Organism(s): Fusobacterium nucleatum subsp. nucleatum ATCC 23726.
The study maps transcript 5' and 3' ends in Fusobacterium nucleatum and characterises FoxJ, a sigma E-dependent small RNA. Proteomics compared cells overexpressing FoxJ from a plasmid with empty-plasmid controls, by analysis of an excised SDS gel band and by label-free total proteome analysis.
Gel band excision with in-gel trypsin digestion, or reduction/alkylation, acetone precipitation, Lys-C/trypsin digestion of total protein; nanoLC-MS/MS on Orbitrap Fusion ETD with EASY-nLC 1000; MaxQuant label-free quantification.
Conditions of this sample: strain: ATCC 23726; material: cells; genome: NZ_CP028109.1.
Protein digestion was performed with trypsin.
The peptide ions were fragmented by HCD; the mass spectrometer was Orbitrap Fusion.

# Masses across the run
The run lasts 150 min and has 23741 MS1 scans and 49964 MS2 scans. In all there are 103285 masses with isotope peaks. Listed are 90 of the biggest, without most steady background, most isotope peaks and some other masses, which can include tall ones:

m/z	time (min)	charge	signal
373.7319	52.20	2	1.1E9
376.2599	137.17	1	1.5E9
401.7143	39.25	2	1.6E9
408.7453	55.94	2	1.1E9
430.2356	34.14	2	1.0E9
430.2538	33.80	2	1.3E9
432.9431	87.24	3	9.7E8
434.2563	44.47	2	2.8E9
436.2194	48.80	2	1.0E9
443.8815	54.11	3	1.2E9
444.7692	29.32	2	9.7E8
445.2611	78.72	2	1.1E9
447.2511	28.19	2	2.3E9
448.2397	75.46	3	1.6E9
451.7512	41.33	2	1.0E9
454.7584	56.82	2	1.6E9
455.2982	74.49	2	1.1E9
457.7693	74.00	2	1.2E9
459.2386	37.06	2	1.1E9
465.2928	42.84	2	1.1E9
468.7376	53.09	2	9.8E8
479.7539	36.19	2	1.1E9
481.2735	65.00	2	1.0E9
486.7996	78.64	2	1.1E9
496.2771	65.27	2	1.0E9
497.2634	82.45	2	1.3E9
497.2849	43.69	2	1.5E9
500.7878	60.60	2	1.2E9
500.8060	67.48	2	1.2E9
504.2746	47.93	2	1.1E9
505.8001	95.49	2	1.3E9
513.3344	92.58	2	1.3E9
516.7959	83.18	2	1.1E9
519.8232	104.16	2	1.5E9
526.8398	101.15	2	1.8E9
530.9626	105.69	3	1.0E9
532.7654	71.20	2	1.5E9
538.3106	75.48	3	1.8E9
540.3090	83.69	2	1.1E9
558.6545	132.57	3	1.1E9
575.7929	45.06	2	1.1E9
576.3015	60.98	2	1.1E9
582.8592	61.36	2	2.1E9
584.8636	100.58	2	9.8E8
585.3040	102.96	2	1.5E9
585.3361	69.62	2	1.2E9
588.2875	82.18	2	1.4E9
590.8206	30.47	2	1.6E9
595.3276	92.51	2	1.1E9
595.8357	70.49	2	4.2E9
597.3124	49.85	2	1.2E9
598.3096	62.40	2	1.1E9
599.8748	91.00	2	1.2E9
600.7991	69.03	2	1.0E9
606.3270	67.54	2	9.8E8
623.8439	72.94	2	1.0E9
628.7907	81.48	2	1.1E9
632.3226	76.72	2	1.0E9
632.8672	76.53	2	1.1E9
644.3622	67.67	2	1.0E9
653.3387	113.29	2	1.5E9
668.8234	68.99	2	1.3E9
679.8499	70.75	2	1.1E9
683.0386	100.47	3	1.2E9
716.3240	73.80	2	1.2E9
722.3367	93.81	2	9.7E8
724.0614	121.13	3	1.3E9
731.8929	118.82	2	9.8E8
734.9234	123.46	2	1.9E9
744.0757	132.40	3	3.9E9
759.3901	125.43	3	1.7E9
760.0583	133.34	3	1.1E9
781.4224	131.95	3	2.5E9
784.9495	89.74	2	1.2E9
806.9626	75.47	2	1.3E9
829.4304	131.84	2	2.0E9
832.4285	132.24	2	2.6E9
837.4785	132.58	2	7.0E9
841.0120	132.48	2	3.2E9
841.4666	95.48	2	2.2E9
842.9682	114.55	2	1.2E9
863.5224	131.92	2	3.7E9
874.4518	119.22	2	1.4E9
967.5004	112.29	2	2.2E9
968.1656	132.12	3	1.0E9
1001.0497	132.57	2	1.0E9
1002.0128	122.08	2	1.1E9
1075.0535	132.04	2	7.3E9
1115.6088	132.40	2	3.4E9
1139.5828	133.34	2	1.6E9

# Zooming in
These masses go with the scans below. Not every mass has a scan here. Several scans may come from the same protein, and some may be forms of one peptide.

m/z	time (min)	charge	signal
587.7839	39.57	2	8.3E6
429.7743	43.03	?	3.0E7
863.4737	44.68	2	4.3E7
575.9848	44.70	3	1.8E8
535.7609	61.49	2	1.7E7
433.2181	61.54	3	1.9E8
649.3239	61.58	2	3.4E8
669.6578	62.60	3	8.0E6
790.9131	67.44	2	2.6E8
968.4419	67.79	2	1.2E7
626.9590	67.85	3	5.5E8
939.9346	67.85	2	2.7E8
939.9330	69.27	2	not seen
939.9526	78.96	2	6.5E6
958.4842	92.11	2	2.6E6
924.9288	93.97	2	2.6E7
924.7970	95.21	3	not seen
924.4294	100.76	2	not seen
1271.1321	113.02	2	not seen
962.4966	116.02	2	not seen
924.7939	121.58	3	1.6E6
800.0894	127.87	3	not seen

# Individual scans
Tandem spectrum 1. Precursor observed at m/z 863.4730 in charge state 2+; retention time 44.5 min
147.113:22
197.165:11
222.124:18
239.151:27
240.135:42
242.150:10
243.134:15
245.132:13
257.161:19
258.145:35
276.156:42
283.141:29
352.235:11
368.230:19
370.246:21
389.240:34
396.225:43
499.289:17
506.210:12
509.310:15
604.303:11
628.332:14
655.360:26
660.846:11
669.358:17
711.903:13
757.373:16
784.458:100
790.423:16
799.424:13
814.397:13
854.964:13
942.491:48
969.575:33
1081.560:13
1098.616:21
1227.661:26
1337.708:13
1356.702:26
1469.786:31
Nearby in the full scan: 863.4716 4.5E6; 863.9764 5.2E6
Putative peptide: KQLEEEGKPANIIEK
Posterior probability: 99%
From: Elongation factor Ts (tsf, Q8R600)
Labelled peaks: 147.11: y1 +K, 276.16: y2 +E, 389.24: y3 +I, 784.46: y7, 969.58: y9 +GK, 1098.62: y10 +E, 1227.66: y11 +E, 1356.70: y12 +E, 1469.79: y13 +L, 799.42: y14++ +Q, 257.16: b2 +KQ, 370.25: b3 +L, 499.29: b4 +E, 628.33: b5 +E, 757.37: b6 +E, 814.40: b7 +G, 942.49: b8 +K, 1337.71: b12, 669.36: b12++, 790.42: b14++ +IE, 258.15: y2-H2O, 239.15: b2-H2O, 240.14: b2-NH3, 352.24: b3-H2O, 604.30: b11-NH3++, 660.85: b12-NH3++, 854.96: precursor-NH3++, 242.15: QL internal, 243.13: LE internal, 283.14: PAN internal, 396.23: PANI internal, 509.31: PANII internal

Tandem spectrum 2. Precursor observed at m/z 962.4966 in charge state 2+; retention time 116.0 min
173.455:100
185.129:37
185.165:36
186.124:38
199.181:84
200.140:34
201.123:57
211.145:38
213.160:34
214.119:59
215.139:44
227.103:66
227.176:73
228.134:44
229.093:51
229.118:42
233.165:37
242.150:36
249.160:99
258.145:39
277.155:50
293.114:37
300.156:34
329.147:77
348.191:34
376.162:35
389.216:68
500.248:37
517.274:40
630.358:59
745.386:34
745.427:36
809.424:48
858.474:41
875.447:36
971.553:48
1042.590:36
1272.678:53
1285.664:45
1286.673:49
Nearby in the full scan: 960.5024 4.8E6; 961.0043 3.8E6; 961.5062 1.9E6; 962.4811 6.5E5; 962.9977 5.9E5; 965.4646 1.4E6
Putative peptide: LYNNFTEALLDLQNQK
Posterior probability: 99%
From: Arginine ABC transporter, periplasmic arginine-binding protein ArtP (artP, D5RD35)
Labelled peaks: 389.22: y3 +NQK, 517.27: y4 +Q, 630.36: y5 +L, 745.39: y6 +D, 858.47: y7 +L, 971.55: y8 +L, 1042.59: y9 +A, 1272.68: y11 +TE, 277.16: b2 +LY, 258.15: y2-NH3, 500.25: y4-NH3, 249.16: a2, 376.16: NNF internal

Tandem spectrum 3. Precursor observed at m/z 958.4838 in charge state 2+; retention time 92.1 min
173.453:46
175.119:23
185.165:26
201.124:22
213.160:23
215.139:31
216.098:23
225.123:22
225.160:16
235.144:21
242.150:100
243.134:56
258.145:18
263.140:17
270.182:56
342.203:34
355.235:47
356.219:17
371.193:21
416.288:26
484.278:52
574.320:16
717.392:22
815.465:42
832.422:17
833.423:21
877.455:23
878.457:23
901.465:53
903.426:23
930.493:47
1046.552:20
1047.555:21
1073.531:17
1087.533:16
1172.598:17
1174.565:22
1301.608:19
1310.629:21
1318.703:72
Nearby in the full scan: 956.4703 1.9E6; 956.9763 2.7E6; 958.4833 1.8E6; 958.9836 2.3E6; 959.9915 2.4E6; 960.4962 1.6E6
Putative peptide: LGVIVEMSGEPTEANLEK
Posterior probability: 90%
From: Elongation factor Ts (tsf, Q8R600)
Labelled peaks: 574.32: y5, 901.47: y8 +PTE, 1087.53: y10 +GE, 1174.57: y11 +S, 270.18: b3 +LGV, 258.15: y2-H2O

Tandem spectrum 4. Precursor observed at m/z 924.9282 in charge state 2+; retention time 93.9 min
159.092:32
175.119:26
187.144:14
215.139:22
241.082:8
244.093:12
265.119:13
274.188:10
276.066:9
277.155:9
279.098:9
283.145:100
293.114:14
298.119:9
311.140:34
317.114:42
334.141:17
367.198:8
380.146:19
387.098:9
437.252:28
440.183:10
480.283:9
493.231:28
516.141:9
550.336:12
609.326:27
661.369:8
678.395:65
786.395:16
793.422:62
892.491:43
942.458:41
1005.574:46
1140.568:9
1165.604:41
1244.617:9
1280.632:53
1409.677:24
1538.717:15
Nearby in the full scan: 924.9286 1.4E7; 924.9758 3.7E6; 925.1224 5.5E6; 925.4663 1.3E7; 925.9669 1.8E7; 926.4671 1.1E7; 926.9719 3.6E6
Putative peptide: FYEEN[Deamidated]C[Carbamidomethyl]LVDQIYVR
Posterior probability: 99%
From: Elongation factor Ts (tsf, Q8R600)
Labelled peaks: 175.12: y1 +R, 274.19: y2 +V, 437.25: y3 +Y, 550.34: y4 +I, 678.40: y5 +Q, 793.42: y6 +D, 892.49: y7 +V, 1005.57: y8 +L, 1165.60: y9 +C[Carbamidomethyl], 1280.63: y10 +N[Deamidated], 1409.68: y11 +E, 1538.72: y12 +E, 311.14: b2 +FY, 440.18: b3 +E, 661.37: y5-NH3, 283.15: a2, 244.09: DQ internal, 265.12: YE-CO internal, 276.07: N[Deamidated]C[Carbamidomethyl] internal, 277.16: IY internal, 293.11: YE internal

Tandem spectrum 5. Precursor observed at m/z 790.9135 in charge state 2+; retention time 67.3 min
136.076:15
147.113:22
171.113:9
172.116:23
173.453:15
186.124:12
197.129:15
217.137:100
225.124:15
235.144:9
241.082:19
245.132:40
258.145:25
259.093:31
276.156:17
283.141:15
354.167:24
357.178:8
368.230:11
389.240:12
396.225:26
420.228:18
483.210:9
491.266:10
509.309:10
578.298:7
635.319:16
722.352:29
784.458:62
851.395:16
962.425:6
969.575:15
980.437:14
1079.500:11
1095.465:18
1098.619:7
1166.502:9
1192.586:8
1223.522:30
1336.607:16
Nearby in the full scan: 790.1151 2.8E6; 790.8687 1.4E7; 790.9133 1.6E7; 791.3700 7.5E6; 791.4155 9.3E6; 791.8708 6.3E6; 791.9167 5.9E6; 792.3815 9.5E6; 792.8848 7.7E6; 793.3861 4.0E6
Compared with scan 1, the neutral mass is about 145.12 Da lighter. Recurring here: that scan's y1, y2, y3, y7, y9 and y10. Shifted by that mass: that scan's b3 to 225.12 (b2 here), b4 to 354.17 (b3 here), b5 to 483.21 (b4 here), b12 to 1192.59 (b11 here).
Putative peptide: [Gln->pyro-Glu]-QLEEEGKPANIIEK
Posterior probability: 99%
From: Elongation factor Ts (tsf, Q8R600)
Labelled peaks: 147.11: y1 +K, 276.16: y2 +E, 389.24: y3 +I, 784.46: y7, 969.58: y9 +GK, 1098.62: y10 +E, 225.12: b2 +[Gln->pyro-Glu]-QL, 354.17: b3 +E, 483.21: b4 +E, 1079.50: b10, 1192.59: b11 +I, 258.15: y2-H2O, 197.13: a2, 283.14: PAN internal, 396.23: PANI internal, 509.31: PANII internal
Probably mixed in: MILGADEESGSAC[Carbamidomethyl]LK [z=2] - 245.13: b2, 420.23: y3, 491.27: y4, 578.30: y5, 635.32: y6, 722.35: y7, 851.40: y8, 980.44: y9, 1095.47: y10, 1166.50: y11, 1223.52: y12, 1336.61: y13

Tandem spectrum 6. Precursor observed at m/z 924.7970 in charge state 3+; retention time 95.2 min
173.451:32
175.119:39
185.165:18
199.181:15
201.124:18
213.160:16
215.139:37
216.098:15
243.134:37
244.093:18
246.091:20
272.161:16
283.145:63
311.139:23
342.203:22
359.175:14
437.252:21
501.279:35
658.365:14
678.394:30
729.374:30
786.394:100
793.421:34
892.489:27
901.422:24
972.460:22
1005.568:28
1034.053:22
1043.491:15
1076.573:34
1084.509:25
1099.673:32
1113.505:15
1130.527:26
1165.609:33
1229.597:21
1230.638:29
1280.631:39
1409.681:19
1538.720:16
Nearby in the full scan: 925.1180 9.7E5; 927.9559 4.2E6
Relative to scan 4, this peptide measures about 923.53 Da heavier. The peaks in common include that scan's y1, y3, y5, y6, y7, y8 and y9.
Putative peptide: ILTGKM[Oxidation]HKFYEENC[Carbamidomethyl]LVDQIYVR
Posterior probability: 90%
From: Elongation factor Ts (tsf, Q8R600)
Labelled peaks: 175.12: y1 +R, 437.25: y3 +YV, 678.39: y5 +QI, 793.42: y6 +D, 892.49: y7 +V, 1005.57: y8 +L, 1165.61: y9 +C[Carbamidomethyl], 1130.53: y17++, 199.18: a2, 272.16: LTG internal

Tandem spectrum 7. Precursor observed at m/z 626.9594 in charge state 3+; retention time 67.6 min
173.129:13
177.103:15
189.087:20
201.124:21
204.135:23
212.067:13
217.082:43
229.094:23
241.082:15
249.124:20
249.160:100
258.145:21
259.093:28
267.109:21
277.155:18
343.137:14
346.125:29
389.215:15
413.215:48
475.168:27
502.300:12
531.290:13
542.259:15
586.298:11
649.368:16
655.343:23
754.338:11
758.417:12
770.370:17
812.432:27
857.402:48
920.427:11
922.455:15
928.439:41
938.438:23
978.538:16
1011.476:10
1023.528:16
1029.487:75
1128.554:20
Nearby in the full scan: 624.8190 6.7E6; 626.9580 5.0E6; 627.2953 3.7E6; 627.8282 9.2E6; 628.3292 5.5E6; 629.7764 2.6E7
Putative peptide: YLSEEEVTASDLEHEK
Posterior probability: 99%
From: Elongation factor Ts (tsf, Q8R600)
Labelled peaks: 413.22: y3 +HEK, 542.26: y4 +E, 655.34: y5 +L, 770.37: y6 +D, 857.40: y7 +S, 928.44: y8 +A, 1029.49: y9 +T, 1128.55: y10 +V, 277.16: b2 +YL, 258.15: y2-H2O, 1011.48: y9-H2O, 249.16: a2, 173.13: LS-CO internal, 189.09: SE-CO internal, 201.12: LS internal, 217.08: SE internal, 241.08: EE-H2O internal, 259.09: EE internal, 267.11: EH internal, 346.13: SEE internal, 475.17: SEEE internal

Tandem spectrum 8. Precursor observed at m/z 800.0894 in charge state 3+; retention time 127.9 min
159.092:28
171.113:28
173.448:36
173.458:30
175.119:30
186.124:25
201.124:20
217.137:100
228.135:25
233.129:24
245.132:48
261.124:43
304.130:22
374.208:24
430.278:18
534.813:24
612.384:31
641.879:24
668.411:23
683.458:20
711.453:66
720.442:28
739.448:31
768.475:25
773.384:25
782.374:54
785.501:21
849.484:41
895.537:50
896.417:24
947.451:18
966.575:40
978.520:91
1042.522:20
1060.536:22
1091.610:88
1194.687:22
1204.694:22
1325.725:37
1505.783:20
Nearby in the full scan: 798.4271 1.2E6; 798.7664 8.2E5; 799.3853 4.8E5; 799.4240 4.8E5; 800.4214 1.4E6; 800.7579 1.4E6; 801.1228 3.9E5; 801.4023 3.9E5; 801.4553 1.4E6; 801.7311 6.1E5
Putative peptide: AVSFSIPYIFFEGGHSVIVNSK
Posterior probability: 45%
From: Arginine ABC transporter, periplasmic arginine-binding protein ArtP (artP, D5RD35), if the peptide is right
Labelled peaks: 171.11: b2 +AV, 978.52: b9

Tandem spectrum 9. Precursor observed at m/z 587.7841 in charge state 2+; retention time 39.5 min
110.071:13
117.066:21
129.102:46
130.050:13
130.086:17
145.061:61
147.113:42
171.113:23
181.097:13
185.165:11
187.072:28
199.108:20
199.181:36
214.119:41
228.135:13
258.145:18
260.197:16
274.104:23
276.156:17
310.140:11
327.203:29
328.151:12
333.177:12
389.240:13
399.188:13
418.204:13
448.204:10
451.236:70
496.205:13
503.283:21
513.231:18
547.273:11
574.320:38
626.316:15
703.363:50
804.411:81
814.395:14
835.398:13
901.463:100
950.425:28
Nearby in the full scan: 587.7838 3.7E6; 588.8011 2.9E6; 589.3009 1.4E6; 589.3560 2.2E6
Putative peptide: SGEPTEANLEK
Posterior probability: 99%
From: Elongation factor Ts (tsf, Q8R600)
Labelled peaks: 147.11: y1 +K, 276.16: y2 +E, 389.24: y3 +L, 503.28: y4 +N, 574.32: y5 +A, 703.36: y6 +E, 804.41: y7 +T, 901.46: y8 +P, 451.24: y8++, 145.06: b2 +SG, 274.10: b3 +E, 129.10: y1-H2O, 130.09: y1-NH3, 258.15: y2-H2O, 117.07: a2, 171.11: PT-CO internal, 181.10: PT-H2O internal, 187.07: GE internal, 199.11: PT internal, 228.14: NL internal, 310.14: EPT-H2O internal, 328.15: EPT internal, 399.19: PTEA internal, 513.23: PTEAN internal, 626.32: PTEANL internal

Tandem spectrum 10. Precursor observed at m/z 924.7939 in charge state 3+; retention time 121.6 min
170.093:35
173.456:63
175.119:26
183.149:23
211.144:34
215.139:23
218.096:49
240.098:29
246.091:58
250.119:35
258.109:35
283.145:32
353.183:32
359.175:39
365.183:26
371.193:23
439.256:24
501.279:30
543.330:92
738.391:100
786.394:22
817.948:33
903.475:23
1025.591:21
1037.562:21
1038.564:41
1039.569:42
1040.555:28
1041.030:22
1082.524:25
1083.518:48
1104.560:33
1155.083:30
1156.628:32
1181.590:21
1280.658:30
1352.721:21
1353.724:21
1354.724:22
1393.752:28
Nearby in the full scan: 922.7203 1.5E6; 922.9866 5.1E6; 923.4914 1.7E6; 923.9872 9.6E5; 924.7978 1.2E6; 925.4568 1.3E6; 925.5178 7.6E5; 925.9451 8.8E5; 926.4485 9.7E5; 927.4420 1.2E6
Putative peptide: ILTGKM[Oxidation]HKFYEENC[Carbamidomethyl]LVDQIYVR
Posterior probability: 35%
From: Elongation factor Ts (tsf, Q8R600), if the peptide is right
Labelled peaks: 175.12: y1 +R

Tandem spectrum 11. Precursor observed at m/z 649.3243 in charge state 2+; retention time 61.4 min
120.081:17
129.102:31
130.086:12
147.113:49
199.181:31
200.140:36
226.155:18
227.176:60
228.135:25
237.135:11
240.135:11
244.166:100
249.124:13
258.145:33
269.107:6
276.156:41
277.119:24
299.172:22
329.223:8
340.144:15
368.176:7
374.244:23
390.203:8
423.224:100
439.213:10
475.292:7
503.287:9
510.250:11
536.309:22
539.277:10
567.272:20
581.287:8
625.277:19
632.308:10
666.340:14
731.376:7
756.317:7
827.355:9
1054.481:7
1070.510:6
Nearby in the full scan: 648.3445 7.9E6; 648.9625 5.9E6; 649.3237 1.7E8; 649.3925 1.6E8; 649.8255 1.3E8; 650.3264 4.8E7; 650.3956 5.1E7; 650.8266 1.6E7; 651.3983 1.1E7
Putative peptide: NIAMHVAAMDPK
Posterior probability: 99%
From: Elongation factor Ts (tsf, Q8R600)
Labelled peaks: 147.11: y1 +K, 244.17: y2 +P, 632.31: y6, 731.38: y7 +V, 1070.51: y10 +AMH, 228.14: b2 +NI, 299.17: b3 +A, 567.27: b5 +MH, 666.34: b6 +V, 1054.48: b10, 129.10: y1-H2O, 130.09: y1-NH3, 226.16: y2-H2O, 200.14: a2, 539.28: a5, 340.14: AMH internal, 368.18: MHV internal, 439.21: AMHV internal

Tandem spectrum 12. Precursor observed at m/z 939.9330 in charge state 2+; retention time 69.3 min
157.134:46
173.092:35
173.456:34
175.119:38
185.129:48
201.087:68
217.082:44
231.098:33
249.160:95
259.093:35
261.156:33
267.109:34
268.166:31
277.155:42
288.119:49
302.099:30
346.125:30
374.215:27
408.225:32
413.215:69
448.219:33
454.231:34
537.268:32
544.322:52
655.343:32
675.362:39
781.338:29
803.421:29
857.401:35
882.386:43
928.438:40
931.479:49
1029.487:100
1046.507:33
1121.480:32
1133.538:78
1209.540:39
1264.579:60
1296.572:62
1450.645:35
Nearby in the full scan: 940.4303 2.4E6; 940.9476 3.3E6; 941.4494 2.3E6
The same neutral mass as scan 7, at another charge, but 2 min later. Shared peaks include scan 7's b2, y3, y5, y7, y8 and y9.
Putative peptide: YLSEEEVTASDLEHEK
Posterior probability: 90%
From: Elongation factor Ts (tsf, Q8R600)
Labelled peaks: 413.22: y3 +HEK, 655.34: y5 +LE, 857.40: y7 +SD, 928.44: y8 +A, 1029.49: y9 +T, 277.16: b2 +YL, 249.16: a2, 346.13: SEE internal
Probably mixed in: AEIDGEMSDQQMGLQAR [z=2] - 175.12: y1, 201.09: b2, 374.22: y3, 544.32: y5, 675.36: y6, 803.42: y7, 931.48: y8, 1046.51: y9, 1133.54: y10, 1264.58: y11, 1450.65: y13

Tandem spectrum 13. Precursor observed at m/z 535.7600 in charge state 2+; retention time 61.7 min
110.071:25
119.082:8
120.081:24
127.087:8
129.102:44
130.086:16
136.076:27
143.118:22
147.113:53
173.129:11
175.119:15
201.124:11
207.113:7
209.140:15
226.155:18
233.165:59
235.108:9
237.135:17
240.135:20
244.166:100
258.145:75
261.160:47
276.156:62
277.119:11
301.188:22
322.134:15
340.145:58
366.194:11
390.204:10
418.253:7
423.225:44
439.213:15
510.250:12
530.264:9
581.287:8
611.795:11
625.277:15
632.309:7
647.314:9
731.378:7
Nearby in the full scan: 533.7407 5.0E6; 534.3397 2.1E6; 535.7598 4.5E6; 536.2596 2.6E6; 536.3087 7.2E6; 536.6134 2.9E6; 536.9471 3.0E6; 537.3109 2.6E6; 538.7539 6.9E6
Compared with scan 11, this peptide measures about 227.13 Da lighter. Shared peaks include that scan's y1, y2, y6 and y7. Shifted by that mass: that scan's b5 to 340.15 (b3 here), b6 to 439.21 (b4 here).
Putative peptide: AMHVAAMDPK
Posterior probability: 99%
From: Elongation factor Ts (tsf, Q8R600)
Labelled peaks: 147.11: y1 +K, 244.17: y2 +P, 632.31: y6, 731.38: y7 +V, 366.19: y7++, 340.15: b3 +AMH, 439.21: b4 +V, 510.25: b5 +A, 581.29: b6 +A, 129.10: y1-H2O, 130.09: y1-NH3, 226.16: y2-H2O, 322.13: b3-H2O, 110.07: immonium H

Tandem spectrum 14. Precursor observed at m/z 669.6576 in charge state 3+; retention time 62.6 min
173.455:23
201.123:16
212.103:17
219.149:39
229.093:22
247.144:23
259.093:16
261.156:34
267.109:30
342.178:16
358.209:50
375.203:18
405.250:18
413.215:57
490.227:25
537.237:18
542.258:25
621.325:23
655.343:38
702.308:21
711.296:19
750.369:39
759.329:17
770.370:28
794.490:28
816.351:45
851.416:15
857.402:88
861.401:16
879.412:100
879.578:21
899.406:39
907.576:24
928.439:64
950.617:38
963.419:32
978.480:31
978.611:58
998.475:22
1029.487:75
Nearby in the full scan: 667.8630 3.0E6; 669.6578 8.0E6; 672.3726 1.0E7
Against scan 7, the neutral mass is about 128.09 Da heavier. Shared peaks include that scan's y3, y4, y5, y6, y7, y8 and y9. Shifted by that mass: scan 7's b2 to 405.25 (b3 here).
Putative peptide: KYLSEEEVTASDLEHEK
Posterior probability: 99%
From: Elongation factor Ts (tsf, Q8R600)
Labelled peaks: 413.22: y3 +HEK, 542.26: y4 +E, 655.34: y5 +L, 770.37: y6 +D, 857.40: y7 +S, 928.44: y8 +A, 1029.49: y9 +T, 405.25: b3 +KYL, 621.33: b5 +SE, 750.37: b6 +E, 879.41: b7 +E, 978.48: b8 +V, 861.40: b7-H2O, 851.42: a7, 201.12: LS internal, 259.09: EE internal, 267.11: EH internal

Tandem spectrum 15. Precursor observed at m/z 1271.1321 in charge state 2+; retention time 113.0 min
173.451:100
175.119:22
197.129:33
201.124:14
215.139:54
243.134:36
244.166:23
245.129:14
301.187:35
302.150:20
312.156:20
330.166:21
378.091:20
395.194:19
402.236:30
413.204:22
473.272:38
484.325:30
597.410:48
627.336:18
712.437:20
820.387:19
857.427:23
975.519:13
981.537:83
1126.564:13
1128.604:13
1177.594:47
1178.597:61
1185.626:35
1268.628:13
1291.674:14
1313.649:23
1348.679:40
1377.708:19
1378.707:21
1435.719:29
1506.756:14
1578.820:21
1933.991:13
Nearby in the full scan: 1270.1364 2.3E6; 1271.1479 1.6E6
Putative peptide: unassigned

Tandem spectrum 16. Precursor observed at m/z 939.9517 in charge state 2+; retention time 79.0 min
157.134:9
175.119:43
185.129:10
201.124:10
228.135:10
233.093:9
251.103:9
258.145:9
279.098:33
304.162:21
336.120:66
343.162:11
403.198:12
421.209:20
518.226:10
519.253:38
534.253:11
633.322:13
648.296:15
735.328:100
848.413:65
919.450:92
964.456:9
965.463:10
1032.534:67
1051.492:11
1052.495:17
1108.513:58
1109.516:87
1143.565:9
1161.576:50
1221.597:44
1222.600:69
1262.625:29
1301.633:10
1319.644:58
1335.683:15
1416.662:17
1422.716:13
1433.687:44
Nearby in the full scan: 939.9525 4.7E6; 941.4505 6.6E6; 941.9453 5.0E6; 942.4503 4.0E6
Putative peptide: AGVDDSILGSTTEVTEER
Posterior probability: 99%
From: Sodium/glutamate symporter (HMPREF3221_02187, A0A133NFU0)
Labelled peaks: 175.12: y1 +R, 304.16: y2 +E, 534.25: y4 +TE, 633.32: y5 +V, 964.46: y8 +TTE, 1051.49: y9 +S, 1108.51: y10 +G, 1221.60: y11 +L, 228.14: b3 +AGV, 343.16: b4 +D, 965.46: y8 M+1

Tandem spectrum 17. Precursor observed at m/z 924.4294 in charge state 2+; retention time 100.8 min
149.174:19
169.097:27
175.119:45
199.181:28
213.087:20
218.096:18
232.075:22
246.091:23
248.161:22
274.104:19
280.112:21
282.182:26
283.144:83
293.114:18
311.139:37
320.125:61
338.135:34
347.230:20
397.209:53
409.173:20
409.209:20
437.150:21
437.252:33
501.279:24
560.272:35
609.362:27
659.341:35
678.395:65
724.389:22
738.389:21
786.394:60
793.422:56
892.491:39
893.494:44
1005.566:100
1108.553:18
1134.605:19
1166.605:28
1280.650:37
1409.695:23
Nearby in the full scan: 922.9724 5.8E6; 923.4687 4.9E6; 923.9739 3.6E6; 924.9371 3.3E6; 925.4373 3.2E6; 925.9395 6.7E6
Relative to scan 4, this peptide measures about 1.00 Da lighter. Recurring here: scan 4's b2, y1, y3, y5, y6, y7 and y8.
Putative peptide: FYEENC[Carbamidomethyl]LVDQIYVR
Posterior probability: 90%
From: Elongation factor Ts (tsf, Q8R600)
Labelled peaks: 175.12: y1 +R, 437.25: y3 +YV, 678.40: y5 +QI, 793.42: y6 +D, 892.49: y7 +V, 1005.57: y8 +L, 311.14: b2 +FY, 283.14: a2, 893.49: y7 M+1

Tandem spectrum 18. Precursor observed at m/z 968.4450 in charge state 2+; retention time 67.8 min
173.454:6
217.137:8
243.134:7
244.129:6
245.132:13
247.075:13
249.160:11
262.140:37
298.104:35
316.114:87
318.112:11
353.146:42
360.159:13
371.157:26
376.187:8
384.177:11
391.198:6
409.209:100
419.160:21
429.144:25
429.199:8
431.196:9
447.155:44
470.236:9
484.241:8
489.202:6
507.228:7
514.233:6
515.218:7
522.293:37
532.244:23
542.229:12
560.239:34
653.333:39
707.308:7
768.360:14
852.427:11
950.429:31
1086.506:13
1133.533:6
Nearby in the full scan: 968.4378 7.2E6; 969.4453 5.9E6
Putative peptide: YLSEEEVTASDLEH[Carbamidomethyl]EK
Posterior probability: 40%
From: Elongation factor Ts (tsf, Q8R600), if the peptide is right
Labelled peaks: 470.24: y3 +H[Carbamidomethyl]EK, 1086.51: y9, 249.16: a2

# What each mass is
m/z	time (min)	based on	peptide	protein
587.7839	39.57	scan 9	SGEPTEANLEK	tsf
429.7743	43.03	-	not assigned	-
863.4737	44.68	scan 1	KQLEEEGKPANIIEK	tsf
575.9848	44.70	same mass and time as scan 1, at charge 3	KQLEEEGKPANIIEK	tsf
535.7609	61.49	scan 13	AMHVAAMDPK	tsf
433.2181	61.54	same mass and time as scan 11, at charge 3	NIAMHVAAMDPK	tsf
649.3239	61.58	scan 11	NIAMHVAAMDPK	tsf
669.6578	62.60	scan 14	KYLSEEEVTASDLEHEK	tsf
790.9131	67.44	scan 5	[Gln->pyro-Glu]-QLEEEGKPANIIEK	tsf
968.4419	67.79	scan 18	YLSEEEVTASDLEH[Carbamidomethyl]EK (only a guess)	tsf, if the peptide is right
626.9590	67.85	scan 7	YLSEEEVTASDLEHEK	tsf
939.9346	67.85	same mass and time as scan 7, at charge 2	YLSEEEVTASDLEHEK	tsf
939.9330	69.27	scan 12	YLSEEEVTASDLEHEK	tsf
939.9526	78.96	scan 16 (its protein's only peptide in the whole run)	AGVDDSILGSTTEVTEER	Sodium/glutamate symporter (A0A133NFU0) (rests on one peptide)
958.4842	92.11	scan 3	LGVIVEMSGEPTEANLEK	tsf
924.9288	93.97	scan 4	FYEEN[Deamidated]C[Carbamidomethyl]LVDQIYVR	tsf
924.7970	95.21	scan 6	ILTGKM[Oxidation]HKFYEENC[Carbamidomethyl]LVDQIYVR	tsf
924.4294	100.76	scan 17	FYEENC[Carbamidomethyl]LVDQIYVR	tsf
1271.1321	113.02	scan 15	not assigned	-
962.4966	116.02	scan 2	LYNNFTEALLDLQNQK	artP
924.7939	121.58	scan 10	ILTGKM[Oxidation]HKFYEENC[Carbamidomethyl]LVDQIYVR (only a guess)	tsf, if the peptide is right
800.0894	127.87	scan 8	AVSFSIPYIFFEGGHSVIVNSK (only a guess)	artP, if the peptide is right

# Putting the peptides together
- Scans 1, 3, 4, 5, 6, 7, 9, 11, 12, 13, 14 and 17: 10 peptides of Elongation factor Ts (tsf, Q8R600). These scans cover residues 164-181, 184-211 and 216-252 of its 297 residues. Scans 10 and 18 may belong here too.